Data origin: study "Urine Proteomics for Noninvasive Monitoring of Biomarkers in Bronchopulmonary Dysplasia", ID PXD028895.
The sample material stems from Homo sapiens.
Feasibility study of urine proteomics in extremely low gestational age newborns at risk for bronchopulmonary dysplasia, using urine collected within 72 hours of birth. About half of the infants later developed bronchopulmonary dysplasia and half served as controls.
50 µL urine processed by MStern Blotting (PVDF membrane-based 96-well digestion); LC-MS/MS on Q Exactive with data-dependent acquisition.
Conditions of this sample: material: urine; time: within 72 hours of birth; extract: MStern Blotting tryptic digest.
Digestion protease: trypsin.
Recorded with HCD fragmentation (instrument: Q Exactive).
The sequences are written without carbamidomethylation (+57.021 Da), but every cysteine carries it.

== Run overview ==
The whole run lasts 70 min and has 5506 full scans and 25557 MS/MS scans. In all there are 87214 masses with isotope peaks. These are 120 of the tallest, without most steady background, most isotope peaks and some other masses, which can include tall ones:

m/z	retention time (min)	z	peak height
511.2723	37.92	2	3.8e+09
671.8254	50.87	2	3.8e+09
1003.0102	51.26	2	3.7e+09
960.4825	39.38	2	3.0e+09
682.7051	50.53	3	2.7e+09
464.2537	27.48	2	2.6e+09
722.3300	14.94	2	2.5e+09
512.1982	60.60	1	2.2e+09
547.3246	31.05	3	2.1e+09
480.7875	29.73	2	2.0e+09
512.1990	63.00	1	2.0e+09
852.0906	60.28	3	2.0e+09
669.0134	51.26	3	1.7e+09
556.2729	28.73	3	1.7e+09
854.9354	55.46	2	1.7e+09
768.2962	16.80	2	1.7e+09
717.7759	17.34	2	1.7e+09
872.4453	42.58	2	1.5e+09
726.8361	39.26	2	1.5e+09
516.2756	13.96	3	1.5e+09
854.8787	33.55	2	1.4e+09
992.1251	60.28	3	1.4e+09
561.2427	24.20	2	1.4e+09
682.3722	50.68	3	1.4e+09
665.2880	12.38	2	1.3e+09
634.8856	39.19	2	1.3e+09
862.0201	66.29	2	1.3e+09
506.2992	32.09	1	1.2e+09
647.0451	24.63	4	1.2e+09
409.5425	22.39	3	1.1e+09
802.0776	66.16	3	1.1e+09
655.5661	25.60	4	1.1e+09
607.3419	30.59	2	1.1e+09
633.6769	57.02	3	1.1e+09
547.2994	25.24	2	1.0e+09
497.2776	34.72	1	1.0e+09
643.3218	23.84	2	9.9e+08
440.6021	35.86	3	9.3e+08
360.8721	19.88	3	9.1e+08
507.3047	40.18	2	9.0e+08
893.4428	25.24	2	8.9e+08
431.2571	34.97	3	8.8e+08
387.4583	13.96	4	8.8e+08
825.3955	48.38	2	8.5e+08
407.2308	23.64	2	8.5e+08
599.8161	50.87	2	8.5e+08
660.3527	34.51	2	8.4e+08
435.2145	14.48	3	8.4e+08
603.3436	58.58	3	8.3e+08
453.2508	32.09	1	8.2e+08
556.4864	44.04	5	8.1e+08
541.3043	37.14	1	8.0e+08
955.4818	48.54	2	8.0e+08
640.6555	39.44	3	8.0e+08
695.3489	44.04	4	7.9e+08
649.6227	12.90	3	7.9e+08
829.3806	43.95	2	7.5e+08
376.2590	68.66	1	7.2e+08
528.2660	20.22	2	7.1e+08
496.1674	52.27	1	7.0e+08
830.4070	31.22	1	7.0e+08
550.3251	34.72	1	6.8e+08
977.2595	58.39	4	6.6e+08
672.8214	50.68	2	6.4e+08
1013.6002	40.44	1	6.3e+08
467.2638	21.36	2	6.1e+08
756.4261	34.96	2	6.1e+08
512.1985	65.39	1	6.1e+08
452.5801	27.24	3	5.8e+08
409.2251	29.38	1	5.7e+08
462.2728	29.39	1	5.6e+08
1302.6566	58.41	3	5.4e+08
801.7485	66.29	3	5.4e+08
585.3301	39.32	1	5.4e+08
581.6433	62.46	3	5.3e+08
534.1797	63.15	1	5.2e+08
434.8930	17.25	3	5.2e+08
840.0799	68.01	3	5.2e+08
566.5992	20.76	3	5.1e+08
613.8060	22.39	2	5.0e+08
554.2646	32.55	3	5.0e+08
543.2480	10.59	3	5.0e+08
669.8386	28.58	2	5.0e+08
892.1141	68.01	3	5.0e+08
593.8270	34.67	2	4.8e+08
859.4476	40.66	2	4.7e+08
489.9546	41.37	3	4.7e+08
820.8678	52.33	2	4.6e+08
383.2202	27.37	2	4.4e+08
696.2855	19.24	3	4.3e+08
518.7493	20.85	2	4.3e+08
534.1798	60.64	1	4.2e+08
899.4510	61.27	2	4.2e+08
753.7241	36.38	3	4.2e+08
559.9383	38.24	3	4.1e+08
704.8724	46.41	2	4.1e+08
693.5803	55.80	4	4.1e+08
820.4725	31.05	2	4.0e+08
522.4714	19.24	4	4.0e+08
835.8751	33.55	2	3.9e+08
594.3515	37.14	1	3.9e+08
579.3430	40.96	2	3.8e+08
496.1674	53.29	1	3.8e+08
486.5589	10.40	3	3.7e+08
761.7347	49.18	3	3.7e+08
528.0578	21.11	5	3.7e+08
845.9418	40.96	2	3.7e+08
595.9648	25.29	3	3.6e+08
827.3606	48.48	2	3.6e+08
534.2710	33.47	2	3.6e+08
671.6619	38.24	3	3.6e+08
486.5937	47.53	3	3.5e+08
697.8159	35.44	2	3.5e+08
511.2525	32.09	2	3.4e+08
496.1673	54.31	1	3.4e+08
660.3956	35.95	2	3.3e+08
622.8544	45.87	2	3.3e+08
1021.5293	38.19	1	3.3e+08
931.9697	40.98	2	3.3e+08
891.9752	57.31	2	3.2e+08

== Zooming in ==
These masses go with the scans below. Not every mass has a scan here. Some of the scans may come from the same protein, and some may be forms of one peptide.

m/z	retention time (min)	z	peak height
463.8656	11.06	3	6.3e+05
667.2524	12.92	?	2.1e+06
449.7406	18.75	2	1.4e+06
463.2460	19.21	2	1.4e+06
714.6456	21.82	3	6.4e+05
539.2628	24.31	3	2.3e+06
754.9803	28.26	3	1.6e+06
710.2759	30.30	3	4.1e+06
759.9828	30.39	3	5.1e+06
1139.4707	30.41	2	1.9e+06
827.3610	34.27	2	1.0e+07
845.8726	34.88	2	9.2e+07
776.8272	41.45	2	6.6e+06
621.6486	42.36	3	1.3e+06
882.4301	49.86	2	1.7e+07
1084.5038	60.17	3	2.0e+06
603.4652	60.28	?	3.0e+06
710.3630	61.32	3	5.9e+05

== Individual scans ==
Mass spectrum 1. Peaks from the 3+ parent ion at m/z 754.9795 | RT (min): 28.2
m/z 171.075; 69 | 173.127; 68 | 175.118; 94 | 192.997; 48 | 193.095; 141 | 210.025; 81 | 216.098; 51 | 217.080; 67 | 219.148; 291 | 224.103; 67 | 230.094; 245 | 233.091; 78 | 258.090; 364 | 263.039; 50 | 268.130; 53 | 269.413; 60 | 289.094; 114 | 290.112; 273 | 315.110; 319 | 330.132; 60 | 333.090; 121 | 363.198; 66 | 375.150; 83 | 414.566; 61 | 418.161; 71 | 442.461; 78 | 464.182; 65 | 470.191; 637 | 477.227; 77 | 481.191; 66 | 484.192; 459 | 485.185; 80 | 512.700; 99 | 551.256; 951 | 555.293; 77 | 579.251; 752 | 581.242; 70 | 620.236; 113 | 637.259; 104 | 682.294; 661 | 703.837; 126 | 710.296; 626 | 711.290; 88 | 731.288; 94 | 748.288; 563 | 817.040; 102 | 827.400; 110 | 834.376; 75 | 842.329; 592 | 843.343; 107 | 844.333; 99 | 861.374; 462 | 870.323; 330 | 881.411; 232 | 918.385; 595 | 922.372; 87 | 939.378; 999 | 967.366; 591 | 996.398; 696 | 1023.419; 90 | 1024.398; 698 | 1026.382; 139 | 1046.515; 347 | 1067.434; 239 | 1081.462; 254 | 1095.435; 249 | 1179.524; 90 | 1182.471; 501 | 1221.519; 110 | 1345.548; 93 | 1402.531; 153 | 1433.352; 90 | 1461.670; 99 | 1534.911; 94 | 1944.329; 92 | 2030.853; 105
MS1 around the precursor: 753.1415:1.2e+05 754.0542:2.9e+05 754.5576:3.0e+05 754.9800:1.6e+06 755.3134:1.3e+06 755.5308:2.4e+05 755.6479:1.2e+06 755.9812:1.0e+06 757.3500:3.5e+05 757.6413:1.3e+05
Assignments:
y1 175.118
y3 363.198
y5 551.256
y6 682.294
y7 842.329
y8 939.378
y8++ 470.191
y9 996.398
y10 1067.434
y11 1182.471
y12 1345.548
y13 1402.531
b5 620.236
b6 748.288
b7 861.374
b8 918.385
b9 1081.462
b13++ 711.290
y8-NH3 922.372
b7-NH3 844.333
int(PC-CO) 230.094
int(PC) 258.090
int(CQ) 289.094
int(GMT) 290.112
int(GPC) 315.110
Proposed peptide: KEDSCQLGYS[+27.9949]AGPCMGMTSR
Confidence: 65%
Runners-up: KEDSCQLGYSAGPCMGMTS[+27.9949]R, 10%; KEDSCQLGYSAGPCMGMT[+27.9949]SR, 5%; another sequence or form, 20%
The site of the modification is ambiguous.
Protein: Protein AMBP (AMBP, P02760), if the peptide is right

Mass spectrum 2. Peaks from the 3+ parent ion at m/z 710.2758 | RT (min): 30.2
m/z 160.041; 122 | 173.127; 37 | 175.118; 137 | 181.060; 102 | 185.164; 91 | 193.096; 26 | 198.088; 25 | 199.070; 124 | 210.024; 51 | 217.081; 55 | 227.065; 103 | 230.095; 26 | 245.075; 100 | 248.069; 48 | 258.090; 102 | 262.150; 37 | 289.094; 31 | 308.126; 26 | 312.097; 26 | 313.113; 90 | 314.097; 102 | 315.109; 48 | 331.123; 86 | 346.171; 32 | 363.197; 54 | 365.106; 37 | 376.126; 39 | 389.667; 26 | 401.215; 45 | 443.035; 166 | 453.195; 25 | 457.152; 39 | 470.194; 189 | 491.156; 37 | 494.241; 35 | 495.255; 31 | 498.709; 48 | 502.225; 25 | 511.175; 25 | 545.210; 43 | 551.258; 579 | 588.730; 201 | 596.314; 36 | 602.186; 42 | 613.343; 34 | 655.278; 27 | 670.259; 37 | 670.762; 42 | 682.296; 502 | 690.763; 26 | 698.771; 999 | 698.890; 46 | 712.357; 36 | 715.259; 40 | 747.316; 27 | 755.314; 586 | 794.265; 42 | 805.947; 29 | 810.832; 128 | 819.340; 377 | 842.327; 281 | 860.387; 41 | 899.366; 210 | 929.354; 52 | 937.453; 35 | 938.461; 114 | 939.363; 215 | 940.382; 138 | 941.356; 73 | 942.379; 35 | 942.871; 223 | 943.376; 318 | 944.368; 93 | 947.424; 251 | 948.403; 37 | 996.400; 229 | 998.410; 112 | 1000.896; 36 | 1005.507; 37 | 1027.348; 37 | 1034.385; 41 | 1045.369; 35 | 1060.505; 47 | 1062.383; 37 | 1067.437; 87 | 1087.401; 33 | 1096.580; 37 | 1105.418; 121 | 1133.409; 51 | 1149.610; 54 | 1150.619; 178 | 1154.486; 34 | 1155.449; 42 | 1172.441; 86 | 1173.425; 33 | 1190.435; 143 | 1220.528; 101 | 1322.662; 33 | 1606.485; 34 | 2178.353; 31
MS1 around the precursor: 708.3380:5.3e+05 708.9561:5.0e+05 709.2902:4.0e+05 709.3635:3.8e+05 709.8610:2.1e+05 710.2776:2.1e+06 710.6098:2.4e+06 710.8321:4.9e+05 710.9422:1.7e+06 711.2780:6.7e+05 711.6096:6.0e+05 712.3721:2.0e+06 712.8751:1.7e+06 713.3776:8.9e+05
Assignments: none made
Proposed peptide: no peptide assigned

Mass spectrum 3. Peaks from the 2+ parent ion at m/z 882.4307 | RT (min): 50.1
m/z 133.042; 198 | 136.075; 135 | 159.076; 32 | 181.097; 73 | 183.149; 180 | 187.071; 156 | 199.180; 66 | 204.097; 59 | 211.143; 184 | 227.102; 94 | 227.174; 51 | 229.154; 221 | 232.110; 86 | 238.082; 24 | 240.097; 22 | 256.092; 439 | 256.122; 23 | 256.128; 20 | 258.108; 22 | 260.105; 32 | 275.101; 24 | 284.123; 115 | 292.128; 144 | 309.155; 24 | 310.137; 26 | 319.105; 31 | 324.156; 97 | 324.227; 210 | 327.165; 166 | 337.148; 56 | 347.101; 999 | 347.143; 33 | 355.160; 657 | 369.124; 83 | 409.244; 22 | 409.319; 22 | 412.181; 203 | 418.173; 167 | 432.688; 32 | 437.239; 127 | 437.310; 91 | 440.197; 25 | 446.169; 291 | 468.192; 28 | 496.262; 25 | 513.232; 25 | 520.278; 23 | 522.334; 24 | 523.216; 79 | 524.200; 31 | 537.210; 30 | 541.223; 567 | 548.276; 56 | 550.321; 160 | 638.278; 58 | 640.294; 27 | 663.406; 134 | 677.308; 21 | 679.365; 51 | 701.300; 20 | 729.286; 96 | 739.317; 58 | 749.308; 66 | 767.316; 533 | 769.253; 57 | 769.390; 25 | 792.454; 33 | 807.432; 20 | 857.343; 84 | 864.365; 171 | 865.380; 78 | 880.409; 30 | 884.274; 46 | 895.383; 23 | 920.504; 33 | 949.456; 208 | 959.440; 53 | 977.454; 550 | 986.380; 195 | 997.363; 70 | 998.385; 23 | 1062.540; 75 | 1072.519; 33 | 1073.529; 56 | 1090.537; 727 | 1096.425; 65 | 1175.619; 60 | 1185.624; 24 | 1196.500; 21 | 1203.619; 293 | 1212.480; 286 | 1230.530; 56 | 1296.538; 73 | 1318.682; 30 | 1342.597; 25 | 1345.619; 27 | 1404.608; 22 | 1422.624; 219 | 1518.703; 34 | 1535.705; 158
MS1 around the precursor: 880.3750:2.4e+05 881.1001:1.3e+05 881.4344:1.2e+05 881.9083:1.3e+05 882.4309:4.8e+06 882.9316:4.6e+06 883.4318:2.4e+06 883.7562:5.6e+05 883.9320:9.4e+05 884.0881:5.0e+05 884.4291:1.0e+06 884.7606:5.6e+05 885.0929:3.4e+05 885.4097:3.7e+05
Assignments:
y2 229.154
y12 1318.682
b2 187.071
b3 347.101
b4 446.169
b7 729.286
b8 857.343
b9 986.380
b11 1212.480
b13 1422.624
b14 1535.705
y2-H2O 211.143
y3-H2O 324.227
y4-H2O 437.310
y6-H2O 663.406
y11-H2O 1203.619
b13-H2O 1404.608
a2 159.076
a3 319.105
a4 418.173
int(PGE) 284.123
int(PEP) 324.156
int(QEP-H2O) 337.148
int(QEP) 355.160
int(PGEQ) 412.181
int(PEPI) 437.239
int(PGEQE) 541.223
int(PEPIL) 550.321
int(PGEQEP) 638.278
Imm-C(cam) 133.042
Proposed peptide: GECVPGEQEPEPILIP
Confidence: 99%
Protein: Protein AMBP (AMBP, P02760)

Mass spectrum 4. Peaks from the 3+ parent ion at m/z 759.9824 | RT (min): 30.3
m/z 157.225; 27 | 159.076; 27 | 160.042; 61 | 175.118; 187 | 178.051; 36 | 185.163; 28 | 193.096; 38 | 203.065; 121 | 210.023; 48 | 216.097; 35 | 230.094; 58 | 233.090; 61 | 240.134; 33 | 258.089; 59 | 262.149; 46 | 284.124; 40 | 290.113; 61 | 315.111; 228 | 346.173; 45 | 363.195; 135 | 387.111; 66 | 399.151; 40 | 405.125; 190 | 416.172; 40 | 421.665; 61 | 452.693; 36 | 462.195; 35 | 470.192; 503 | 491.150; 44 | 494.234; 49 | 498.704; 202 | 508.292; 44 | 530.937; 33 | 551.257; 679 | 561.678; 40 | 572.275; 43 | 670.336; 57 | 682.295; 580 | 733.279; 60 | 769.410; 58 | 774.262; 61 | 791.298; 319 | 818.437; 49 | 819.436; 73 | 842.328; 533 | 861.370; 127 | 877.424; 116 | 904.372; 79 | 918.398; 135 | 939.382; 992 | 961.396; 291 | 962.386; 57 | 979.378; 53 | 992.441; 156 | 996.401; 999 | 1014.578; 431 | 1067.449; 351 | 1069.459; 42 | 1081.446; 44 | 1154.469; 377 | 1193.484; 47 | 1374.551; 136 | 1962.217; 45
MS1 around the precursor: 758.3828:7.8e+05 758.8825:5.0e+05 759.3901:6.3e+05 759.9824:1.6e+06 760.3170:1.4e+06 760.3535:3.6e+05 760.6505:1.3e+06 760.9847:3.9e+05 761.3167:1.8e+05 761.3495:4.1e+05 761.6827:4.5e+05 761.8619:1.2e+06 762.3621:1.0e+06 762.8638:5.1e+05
Assignments:
y1 175.118
y2 262.149
y3 363.195
y4 494.234
y5 551.257
y6 682.295
y7 842.328
y7++ 421.665
y8 939.382
y8++ 470.192
y9 996.401
y9++ 498.704
y10 1067.449
y11 1154.469
y13 1374.551
b3 416.172
b6 791.298
b7 904.372
b7++ 452.693
b8 961.396
y3-NH3 346.173
y9-NH3 979.378
b2-NH3 284.124
b3-NH3 399.151
b6-NH3 774.262
b10-H2O 1193.484
int(SA) 159.076
int(DS) 203.065
int(SAG) 216.097
int(PC-CO) 230.094
int(PC) 258.089
int(GMT) 290.113
int(GPC) 315.111
int(DSCQ) 491.150
Proposed peptide: [+43.0058]-KEDSCQLGYSAGPCMGMTSR
Confidence: 90%
Protein: Protein AMBP (AMBP, P02760)

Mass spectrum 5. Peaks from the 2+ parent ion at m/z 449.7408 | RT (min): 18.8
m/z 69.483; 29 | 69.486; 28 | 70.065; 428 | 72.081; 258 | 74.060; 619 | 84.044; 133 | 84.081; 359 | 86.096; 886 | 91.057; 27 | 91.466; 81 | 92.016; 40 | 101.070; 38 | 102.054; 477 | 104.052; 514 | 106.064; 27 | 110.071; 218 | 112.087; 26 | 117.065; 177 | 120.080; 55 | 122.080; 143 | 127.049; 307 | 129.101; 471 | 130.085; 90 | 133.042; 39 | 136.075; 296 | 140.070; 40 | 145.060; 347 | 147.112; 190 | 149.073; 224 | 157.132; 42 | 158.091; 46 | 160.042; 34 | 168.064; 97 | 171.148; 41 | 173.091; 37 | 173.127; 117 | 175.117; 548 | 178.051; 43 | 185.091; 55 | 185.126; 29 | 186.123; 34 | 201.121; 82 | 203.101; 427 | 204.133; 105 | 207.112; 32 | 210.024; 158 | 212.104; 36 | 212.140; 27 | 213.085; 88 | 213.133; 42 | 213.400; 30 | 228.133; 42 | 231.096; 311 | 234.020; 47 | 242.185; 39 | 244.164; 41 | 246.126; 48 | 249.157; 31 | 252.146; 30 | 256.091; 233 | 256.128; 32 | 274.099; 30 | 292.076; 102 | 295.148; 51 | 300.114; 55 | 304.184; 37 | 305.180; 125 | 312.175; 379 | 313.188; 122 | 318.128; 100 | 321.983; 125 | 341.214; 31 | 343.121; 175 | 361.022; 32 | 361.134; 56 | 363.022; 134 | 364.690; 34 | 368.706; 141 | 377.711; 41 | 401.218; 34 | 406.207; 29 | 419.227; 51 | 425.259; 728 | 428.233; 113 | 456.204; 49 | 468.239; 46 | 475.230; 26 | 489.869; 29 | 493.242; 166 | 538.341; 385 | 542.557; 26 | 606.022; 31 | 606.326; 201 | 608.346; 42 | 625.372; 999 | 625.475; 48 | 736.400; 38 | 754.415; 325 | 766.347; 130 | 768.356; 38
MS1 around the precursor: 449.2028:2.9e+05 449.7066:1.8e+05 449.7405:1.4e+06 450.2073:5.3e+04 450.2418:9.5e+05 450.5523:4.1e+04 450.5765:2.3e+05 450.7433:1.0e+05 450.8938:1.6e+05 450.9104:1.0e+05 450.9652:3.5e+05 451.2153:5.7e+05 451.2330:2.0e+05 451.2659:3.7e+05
Assignments:
y1 175.117
y2 312.175
y3 425.259
y4 538.341
y5 625.372
y5++ 313.188
y6 754.415
y6++ 377.711
b1 145.060
b2 274.099
b3 361.134
y1-NH3 158.091
y2-NH3 295.148
y5-NH3 608.346
y5-H2O++ 304.184
y6-H2O 736.400
y6-H2O++ 368.706
b2-H2O 256.091
b3-H2O 343.121
b4-H2O 456.204
a1 117.065
int(SI-CO) 173.127
int(SI) 201.121
Imm-T 74.060
Imm-E-H2O 84.044
Imm-L/I 86.096
Imm-E 102.054
Imm-H 110.071
Imm-R-NH3 112.087
Proposed peptide: [+43.0058]-TESIIHR
Confidence: 90%
Protein: Pigment epithelium-derived factor (SERPINF1, P36955)

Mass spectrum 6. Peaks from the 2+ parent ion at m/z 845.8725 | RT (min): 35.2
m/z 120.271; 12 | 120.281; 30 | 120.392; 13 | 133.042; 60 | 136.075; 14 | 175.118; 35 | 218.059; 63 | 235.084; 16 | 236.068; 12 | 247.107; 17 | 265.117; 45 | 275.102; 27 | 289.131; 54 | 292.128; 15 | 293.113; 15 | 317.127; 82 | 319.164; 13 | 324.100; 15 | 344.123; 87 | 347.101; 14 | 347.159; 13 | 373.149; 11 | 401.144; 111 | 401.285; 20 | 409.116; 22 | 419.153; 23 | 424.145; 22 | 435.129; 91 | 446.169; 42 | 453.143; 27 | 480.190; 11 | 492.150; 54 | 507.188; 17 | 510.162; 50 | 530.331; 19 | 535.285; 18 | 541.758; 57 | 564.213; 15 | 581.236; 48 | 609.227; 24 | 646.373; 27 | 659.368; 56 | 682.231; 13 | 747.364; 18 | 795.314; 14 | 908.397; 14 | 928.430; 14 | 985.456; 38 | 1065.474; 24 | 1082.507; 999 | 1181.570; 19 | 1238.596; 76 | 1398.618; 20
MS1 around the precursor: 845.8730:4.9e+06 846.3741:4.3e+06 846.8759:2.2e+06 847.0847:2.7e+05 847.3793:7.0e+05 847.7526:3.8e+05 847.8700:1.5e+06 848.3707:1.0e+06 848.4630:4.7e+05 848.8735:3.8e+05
Assignments:
y1 175.118
y3 401.285
y4 530.331
y5 659.368
y8 928.430
y9 985.456
y10 1082.507
y10++ 541.758
y11 1181.570
y12 1238.596
y13 1398.618
b2 293.113
b3 453.143
b4 510.162
b5 609.227
y10-NH3 1065.474
b2-H2O 275.102
b3-H2O 435.129
b4-H2O 492.150
a2 265.117
a5 581.236
int(CG) 218.059
int(CGV) 317.127
int(YC) 324.100
int(PGD[-18.0106]GD) 424.145
int(YCGV) 480.190
Imm-C(cam) 133.042
Imm-Y 136.075
Proposed peptide: EYCGVPGD[-18.0106]GDEELLR
Confidence: 45%
Runners-up: EYCGVPGDGD[-18.0106]EELLR, 45%
The site of the modification is ambiguous.
Protein: Protein AMBP (AMBP, P02760)

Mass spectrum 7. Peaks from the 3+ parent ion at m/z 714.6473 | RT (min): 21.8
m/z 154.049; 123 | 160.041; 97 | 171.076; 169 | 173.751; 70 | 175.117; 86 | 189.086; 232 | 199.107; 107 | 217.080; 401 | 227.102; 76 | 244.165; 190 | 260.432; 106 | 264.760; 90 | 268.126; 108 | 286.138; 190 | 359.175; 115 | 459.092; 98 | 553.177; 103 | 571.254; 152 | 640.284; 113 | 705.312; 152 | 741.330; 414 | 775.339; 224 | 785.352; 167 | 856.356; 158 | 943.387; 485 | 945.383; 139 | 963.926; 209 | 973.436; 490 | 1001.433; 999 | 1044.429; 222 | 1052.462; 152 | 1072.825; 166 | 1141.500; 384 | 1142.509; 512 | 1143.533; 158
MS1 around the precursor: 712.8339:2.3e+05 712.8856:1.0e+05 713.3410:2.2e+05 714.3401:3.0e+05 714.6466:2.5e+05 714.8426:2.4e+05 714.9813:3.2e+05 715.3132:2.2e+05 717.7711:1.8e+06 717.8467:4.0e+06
Assignments:
y1 175.117
y5 640.284
y6 741.330
y7 856.356
y8 943.387
y9 1044.429
y10 1141.500
y10++ 571.254
b2 217.080
b6 775.339
b8 1001.433
a2 189.086
a8 973.436
int(PT) 199.107
int(EP) 227.102
int(PTS-H2O) 268.126
int(PTS) 286.138
y10 isotope 1142.509
Proposed peptide: SELCREPEPTSDTCGFTR
Confidence: 99%
Protein: Pappalysin-2 (PAPPA2, Q9BXP8)

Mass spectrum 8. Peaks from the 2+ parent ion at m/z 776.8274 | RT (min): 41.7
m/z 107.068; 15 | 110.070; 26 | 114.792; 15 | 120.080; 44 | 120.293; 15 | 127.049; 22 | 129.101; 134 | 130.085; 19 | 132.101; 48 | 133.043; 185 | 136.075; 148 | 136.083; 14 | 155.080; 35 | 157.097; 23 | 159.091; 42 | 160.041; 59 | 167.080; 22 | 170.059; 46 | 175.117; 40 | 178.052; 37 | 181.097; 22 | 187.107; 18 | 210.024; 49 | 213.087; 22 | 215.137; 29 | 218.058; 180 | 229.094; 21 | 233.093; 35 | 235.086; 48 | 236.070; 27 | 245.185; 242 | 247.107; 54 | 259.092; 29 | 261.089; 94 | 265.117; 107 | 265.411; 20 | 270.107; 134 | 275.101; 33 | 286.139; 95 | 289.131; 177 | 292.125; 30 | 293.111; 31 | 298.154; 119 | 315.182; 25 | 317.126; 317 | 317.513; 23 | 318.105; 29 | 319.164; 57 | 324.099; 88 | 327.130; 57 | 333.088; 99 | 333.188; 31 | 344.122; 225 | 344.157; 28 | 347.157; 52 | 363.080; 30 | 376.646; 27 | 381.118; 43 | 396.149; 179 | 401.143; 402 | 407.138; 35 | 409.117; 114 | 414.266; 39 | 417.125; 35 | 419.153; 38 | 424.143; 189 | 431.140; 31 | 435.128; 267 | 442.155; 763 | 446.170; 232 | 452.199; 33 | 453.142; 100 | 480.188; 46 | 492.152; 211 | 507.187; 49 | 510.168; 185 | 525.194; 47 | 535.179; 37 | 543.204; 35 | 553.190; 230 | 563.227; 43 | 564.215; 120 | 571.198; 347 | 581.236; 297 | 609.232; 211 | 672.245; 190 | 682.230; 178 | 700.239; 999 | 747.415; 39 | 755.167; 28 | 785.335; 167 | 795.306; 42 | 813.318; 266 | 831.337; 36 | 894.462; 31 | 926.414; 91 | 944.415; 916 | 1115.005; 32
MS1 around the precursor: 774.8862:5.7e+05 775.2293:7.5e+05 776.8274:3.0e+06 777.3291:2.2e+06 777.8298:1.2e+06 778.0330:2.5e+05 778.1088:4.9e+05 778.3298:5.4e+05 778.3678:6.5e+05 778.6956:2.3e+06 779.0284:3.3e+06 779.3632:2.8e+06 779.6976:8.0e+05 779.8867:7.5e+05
Assignments:
y1 132.101
y2 245.185
y9 944.415
b2 293.111
b3 453.142
b4 510.168
b5 609.232
y9-H2O 926.414
b2-H2O 275.101
b3-H2O 435.128
b4-H2O 492.152
a2 265.117
a5 581.236
int(PGD) 270.107
int(CGV) 317.126
int(PGDG) 327.130
int(YCG) 381.118
int(DGDE) 417.125
int(GDEE) 431.140
int(PGDGD) 442.155
int(YCGV) 480.188
int(PGDGDE) 571.198
Imm-C(cam) 133.043
Imm-Y 136.075
Proposed peptide: EYCGVPGDGDEELL
Confidence: 85%
Runners-up: another sequence or form, 15%
Protein: Protein AMBP (AMBP, P02760)

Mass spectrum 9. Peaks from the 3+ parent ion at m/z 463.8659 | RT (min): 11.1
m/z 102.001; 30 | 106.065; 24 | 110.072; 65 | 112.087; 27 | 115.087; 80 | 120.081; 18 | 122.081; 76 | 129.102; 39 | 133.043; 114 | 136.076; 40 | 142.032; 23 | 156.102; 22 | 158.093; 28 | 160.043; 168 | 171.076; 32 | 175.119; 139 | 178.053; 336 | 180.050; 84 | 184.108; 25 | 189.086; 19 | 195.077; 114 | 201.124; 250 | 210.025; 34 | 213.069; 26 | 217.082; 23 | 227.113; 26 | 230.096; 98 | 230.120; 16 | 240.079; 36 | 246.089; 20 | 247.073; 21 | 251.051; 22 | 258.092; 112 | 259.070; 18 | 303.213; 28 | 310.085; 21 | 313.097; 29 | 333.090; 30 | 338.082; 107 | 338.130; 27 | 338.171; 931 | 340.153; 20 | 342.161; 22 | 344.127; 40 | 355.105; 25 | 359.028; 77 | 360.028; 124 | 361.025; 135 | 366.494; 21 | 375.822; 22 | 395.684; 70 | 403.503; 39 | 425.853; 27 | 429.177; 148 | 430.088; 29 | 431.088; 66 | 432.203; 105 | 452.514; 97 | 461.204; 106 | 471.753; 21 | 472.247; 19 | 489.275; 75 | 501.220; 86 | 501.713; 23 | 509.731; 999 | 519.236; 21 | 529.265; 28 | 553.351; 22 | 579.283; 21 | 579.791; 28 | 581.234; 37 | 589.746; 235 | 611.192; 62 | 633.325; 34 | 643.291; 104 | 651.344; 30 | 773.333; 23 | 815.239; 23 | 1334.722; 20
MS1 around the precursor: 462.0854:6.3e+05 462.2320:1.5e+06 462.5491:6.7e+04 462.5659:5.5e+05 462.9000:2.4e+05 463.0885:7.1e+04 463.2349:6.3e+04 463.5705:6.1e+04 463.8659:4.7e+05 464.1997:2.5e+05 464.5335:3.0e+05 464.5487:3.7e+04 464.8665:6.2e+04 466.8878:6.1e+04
Assignments:
y1 175.119
y3 432.203
y5++ 338.171
y6++ 395.684
y7++ 461.204
y8++ 509.731
y9++ 589.746
y10+++ 425.853
y1-NH3 158.093
y6-NH3 773.333
y8-NH3++ 501.220
y9-NH3++ 581.234
b2-NH3 195.077
b3-NH3 355.105
a2 184.108
int(PC-CO) 230.096
int(MD) 247.073
int(PC) 258.092
int(PMD) 344.127
Imm-R-NH3 112.087
Imm-C(cam) 133.043
Proposed peptide: NPCPMDSRPCR
Confidence: 99%
Protein: Fibulin-7 (FBLN7, Q53RD9)

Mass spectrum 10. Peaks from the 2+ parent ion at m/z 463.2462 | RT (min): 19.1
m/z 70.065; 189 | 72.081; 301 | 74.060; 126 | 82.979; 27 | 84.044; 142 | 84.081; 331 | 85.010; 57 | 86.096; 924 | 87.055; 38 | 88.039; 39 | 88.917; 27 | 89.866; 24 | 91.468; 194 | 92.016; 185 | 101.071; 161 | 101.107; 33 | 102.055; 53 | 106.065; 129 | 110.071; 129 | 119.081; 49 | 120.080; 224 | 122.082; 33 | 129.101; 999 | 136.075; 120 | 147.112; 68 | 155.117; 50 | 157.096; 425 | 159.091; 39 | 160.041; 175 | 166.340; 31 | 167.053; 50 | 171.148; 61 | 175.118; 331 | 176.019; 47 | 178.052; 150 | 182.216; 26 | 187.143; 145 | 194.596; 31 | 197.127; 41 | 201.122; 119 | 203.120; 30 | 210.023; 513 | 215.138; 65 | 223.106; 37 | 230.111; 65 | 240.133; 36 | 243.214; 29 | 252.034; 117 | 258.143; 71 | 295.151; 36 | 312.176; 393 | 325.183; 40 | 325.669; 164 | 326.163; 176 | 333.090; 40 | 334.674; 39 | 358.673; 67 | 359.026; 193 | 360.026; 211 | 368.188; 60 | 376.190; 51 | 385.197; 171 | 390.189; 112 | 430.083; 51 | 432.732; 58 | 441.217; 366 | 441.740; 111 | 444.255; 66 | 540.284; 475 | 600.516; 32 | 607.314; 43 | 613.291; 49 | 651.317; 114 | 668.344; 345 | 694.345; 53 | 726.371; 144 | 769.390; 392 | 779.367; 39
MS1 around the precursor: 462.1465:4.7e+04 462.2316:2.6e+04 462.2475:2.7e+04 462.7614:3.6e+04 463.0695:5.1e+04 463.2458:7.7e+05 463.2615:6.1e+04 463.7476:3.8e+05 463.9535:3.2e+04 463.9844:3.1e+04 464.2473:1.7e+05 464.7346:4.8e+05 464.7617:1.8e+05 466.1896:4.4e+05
Assignments:
y1 175.118
y2 312.176
y3 441.217
y4 540.284
y5 668.344
y5++ 334.674
y6 769.390
y6++ 385.197
b1 157.096
b2 258.143
b6++ 376.190
y2-NH3 295.151
y5-NH3 651.317
y5-H2O++ 325.669
y5-NH3++ 326.163
b2-H2O 240.133
b3-H2O 368.188
a1 129.101
int(TQ) 230.111
Imm-V 72.081
Imm-T 74.060
Imm-E-H2O 84.044
Imm-L/I 86.096
Imm-Q 101.071
Imm-E 102.055
Imm-H 110.071
Proposed peptide: [+43.0058]-LTQVEHR
Confidence: 85%
Runners-up: another sequence or form, 15%
Protein: Pigment epithelium-derived factor (SERPINF1, P36955)

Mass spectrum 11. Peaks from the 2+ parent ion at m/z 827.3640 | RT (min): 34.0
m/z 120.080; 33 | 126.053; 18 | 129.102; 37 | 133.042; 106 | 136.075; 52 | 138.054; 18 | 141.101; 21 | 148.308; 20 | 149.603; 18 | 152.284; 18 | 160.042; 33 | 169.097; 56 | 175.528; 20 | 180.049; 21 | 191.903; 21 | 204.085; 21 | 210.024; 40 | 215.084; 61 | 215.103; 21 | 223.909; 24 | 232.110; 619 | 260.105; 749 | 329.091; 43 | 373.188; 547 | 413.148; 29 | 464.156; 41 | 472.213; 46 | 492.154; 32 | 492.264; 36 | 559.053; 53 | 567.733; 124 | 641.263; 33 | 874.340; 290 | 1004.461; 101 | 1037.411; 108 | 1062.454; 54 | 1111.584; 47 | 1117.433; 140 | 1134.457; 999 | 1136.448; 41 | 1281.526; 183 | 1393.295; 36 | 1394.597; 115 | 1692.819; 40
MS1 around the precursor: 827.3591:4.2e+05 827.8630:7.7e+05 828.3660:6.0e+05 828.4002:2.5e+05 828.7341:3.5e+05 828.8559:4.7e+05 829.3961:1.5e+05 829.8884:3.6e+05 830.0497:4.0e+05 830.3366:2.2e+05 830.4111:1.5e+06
Assignments:
y5 472.213
y9 874.340
y10 1037.411
y11 1134.457
y11++ 567.733
y12 1281.526
y12++ 641.263
y13 1394.597
b2 260.105
b3 373.188
y1-H2O 129.102
y11-NH3 1117.433
a1 133.042
a2 232.110
Imm-F 120.080
Imm-Y 136.075
Proposed peptide: CVLFPYGGCQGN[-17.0265]GNK
Confidence: 20%
Runners-up: CVLFPYGGCQGNGN[-17.0265]K, 20%; another sequence or form, 60%
The site of the modification is ambiguous.
Protein: Protein AMBP (AMBP, P02760), if the peptide is right

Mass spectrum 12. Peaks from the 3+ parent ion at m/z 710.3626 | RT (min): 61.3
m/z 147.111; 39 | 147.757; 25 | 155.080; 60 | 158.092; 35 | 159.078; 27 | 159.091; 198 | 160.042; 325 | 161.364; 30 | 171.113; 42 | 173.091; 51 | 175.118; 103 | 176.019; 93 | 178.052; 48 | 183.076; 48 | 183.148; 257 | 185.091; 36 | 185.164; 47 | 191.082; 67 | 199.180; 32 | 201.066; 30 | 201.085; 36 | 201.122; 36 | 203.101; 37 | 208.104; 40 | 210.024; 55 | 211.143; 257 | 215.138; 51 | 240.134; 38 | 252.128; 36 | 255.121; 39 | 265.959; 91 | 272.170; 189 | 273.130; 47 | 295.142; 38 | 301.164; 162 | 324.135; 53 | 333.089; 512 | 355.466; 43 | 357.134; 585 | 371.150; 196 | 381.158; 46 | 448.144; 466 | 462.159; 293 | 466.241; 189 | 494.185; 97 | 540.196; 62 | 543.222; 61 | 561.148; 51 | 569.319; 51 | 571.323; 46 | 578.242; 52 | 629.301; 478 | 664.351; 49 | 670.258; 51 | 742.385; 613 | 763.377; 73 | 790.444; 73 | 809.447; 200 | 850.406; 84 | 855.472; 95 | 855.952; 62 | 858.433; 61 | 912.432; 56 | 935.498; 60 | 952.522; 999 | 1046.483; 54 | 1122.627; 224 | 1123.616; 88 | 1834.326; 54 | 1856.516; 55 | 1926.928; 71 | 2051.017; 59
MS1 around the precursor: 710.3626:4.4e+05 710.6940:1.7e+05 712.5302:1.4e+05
Assignments:
y1 175.118
y4 466.241
y5 629.301
y6 742.385
y7 855.472
y8 952.522
y10 1122.627
b2 201.085
b5 578.242
y1-NH3 158.092
y3-H2O 301.164
y8-NH3 935.498
b2-H2O 183.076
a2 173.091
Proposed peptide: EAETFNSQVGLPILYFSGR isolated at M+1
Confidence: 98%
Protein: Pappalysin-2 (PAPPA2, Q9BXP8)

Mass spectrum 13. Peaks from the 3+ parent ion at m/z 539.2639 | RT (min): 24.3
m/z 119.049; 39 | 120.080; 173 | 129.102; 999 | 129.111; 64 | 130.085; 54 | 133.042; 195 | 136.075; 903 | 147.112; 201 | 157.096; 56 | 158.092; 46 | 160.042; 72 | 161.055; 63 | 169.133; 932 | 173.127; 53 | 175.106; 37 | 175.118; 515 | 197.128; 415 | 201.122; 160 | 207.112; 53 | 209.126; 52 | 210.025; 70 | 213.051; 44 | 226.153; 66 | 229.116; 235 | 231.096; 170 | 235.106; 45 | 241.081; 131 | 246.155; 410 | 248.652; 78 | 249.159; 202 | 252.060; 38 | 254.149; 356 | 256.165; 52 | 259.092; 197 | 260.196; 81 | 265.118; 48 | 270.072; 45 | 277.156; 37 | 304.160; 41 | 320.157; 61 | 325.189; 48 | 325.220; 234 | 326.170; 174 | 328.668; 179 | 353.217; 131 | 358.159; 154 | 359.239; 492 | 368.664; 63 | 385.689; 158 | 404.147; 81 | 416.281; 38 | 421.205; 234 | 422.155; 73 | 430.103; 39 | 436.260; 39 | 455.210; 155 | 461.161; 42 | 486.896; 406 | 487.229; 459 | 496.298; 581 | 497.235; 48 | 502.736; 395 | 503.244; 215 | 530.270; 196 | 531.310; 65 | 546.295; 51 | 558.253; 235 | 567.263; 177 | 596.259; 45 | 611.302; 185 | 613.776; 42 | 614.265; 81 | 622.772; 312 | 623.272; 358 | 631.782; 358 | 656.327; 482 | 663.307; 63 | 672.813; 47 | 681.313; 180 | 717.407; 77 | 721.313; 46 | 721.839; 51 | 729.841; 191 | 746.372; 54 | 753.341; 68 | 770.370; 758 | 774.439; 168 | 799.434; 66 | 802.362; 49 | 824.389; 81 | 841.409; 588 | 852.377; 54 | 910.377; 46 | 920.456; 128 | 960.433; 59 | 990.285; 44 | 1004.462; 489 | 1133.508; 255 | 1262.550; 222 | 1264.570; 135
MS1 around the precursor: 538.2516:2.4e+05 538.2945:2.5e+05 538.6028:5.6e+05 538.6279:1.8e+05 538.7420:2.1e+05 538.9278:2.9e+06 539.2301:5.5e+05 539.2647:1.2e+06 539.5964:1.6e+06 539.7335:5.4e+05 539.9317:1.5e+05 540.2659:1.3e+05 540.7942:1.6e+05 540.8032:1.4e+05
Assignments: none made
Proposed peptide: unidentified

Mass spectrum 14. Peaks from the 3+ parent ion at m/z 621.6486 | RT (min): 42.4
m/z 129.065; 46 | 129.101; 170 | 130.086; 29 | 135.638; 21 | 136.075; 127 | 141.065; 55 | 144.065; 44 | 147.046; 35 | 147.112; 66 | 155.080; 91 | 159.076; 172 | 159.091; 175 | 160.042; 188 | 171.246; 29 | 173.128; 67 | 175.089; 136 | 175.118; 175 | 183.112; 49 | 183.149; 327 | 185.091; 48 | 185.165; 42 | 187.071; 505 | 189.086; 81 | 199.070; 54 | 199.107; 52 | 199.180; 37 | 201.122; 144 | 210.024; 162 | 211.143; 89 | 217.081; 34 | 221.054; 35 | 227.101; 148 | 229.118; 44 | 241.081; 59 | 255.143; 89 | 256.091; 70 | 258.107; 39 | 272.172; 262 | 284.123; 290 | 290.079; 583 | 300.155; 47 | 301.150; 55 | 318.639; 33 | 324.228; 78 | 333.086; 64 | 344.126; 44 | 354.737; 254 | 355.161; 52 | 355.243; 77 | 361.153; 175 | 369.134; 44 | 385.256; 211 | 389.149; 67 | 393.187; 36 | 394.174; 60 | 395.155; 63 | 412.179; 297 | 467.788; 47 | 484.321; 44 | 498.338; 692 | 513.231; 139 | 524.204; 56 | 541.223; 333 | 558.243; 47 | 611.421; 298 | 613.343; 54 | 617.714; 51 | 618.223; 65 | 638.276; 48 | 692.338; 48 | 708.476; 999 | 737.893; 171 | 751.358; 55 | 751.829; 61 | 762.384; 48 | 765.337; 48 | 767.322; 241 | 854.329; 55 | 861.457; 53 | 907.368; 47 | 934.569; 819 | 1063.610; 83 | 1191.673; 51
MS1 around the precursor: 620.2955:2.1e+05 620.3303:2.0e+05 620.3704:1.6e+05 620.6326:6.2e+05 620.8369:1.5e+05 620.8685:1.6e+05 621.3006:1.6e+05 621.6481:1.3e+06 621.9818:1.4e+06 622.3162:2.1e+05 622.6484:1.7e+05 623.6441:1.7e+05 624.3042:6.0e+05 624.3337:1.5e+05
Assignments:
y1 175.118
y2 272.172
y3 385.256
y4 498.338
y5 611.421
y6 708.476
y6++ 354.737
y8 934.569
y8++ 467.788
y9 1063.610
y10 1191.673
y13++ 737.893
b2 290.079
b3 389.149
y2-NH3 255.143
a3 361.153
int(PG) 155.080
int(GE-CO) 159.076
int(PI-CO) 183.149
int(GE) 187.071
int(EP-CO) 199.107
int(PI) 211.143
int(EP) 227.101
int(EQ) 258.107
int(PGE) 284.123
int(PIL) 324.228
int(QEP) 355.161
int(PGEQ) 412.179
int(PGEQE) 541.223
int(PGEQEP) 638.276
Proposed peptide: ECVPGEQEPEPILIPR
Confidence: 99%
Protein: Protein AMBP (AMBP, P02760)

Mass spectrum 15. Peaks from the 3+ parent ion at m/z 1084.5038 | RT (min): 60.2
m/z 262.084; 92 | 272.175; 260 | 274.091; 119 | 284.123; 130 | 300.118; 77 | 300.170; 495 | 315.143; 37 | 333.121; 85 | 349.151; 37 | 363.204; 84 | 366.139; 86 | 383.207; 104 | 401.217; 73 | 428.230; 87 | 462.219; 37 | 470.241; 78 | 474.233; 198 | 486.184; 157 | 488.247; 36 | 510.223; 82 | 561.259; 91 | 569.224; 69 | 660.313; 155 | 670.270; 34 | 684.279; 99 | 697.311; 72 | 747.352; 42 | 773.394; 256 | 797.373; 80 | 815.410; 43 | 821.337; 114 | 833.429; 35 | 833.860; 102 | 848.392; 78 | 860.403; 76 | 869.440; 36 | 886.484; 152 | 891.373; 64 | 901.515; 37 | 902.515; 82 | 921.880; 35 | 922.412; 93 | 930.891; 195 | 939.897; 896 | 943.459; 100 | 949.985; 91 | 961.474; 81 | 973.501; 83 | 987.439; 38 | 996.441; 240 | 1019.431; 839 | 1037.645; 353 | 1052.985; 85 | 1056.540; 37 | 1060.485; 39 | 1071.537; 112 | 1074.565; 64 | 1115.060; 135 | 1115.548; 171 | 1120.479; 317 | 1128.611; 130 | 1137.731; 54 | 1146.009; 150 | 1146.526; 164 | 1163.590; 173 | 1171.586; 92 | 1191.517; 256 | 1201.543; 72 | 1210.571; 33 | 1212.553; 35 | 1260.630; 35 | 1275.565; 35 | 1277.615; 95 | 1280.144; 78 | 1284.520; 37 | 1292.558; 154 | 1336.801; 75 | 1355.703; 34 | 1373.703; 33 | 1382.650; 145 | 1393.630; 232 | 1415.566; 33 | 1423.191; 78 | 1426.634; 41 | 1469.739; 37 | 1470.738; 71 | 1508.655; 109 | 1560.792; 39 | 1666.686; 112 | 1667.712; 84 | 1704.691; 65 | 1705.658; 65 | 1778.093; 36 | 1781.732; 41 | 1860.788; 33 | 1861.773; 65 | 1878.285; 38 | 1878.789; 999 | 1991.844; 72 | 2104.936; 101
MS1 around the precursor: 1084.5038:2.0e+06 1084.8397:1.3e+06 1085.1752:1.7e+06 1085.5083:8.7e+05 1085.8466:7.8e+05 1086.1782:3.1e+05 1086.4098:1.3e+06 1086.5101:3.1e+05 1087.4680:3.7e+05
Assignments:
y5 684.279
y6 821.337
y8 1019.431
y8++ 510.223
y9 1120.479
y10 1191.517
y11 1292.558
y12 1393.630
y12++ 697.311
y13 1508.655
y15 1666.686
y15++ 833.860
y16 1781.732
y16++ 891.373
y17 1878.789
y17++ 939.897
y18 1991.844
y18++ 996.441
y19 2104.936
y19++ 1052.985
y20++ 1146.009
y24++ 1382.650
b2 300.170
b3 401.217
b4 488.247
b7 833.429
b8 961.474
b10 1260.630
b11 1373.703
y11-NH3 1275.565
y17-H2O 1860.788
y17-NH3 1861.773
y17-H2O++ 930.891
y18-H2O++ 987.439
y21-NH3++ 1201.543
b3-H2O 383.207
b4-H2O 470.241
b7-H2O 815.410
b8-H2O 943.459
b11-H2O 1355.703
a2 272.175
int(PDS) 300.118
int(QW) 315.143
int(QWL) 428.230
int(PTFQ) 474.233
int(PDSAD) 486.184
int(PTFQW) 660.313
int(PTFQWL) 773.394
Proposed peptide: LWTSPTFQWLIPDSADTTATPTHCAYDR
Confidence: 99%
Protein: Deoxyribonuclease-1 (DNASE1, P24855)

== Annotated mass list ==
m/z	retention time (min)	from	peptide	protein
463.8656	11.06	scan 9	NPCPMDSRPCR	FBLN7
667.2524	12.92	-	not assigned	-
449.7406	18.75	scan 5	[+43.0058]-TESIIHR	SERPINF1
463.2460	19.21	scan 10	[+43.0058]-LTQVEHR	SERPINF1
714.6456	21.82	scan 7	SELCREPEPTSDTCGFTR	PAPPA2
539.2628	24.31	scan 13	not assigned	-
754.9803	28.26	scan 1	KEDSCQLGYS[+27.9949]AGPCMGMTSR (uncertain)	AMBP, if the peptide is right
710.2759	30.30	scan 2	not assigned	-
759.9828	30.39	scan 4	[+43.0058]-KEDSCQLGYSAGPCMGMTSR	AMBP
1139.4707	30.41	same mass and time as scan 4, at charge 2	[+43.0058]-KEDSCQLGYSAGPCMGMTSR	AMBP
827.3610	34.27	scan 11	CVLFPYGGCQGN[-17.0265]GNK (only a guess)	AMBP, if the peptide is right
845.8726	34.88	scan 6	EYCGVPGD[-18.0106]GDEELLR (site uncertain)	AMBP
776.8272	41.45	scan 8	EYCGVPGDGDEELL	AMBP
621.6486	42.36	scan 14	ECVPGEQEPEPILIPR	AMBP
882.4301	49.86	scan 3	GECVPGEQEPEPILIP	AMBP
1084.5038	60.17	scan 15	LWTSPTFQWLIPDSADTTATPTHCAYDR	DNASE1
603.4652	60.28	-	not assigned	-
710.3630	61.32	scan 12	EAETFNSQVGLPILYFSGR isolated at M+1	PAPPA2

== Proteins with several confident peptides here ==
- Scans 3, 4, 6, 8 and 14: 5 peptides of Protein AMBP (AMBP, P02760). These scans cover residues 186-202, 227-246 and 335-349 of its 352 residues. Scans 1 and 11 may belong here too.
- Scans 5 and 10: 2 peptides of Pigment epithelium-derived factor (SERPINF1, P36955). These scans cover residues 100-106 and 353-359 of its 418 residues.
- Scans 7 and 12: 2 peptides of Pappalysin-2 (PAPPA2, Q9BXP8). These scans cover residues 250-268 and 780-797 of its 1791 residues.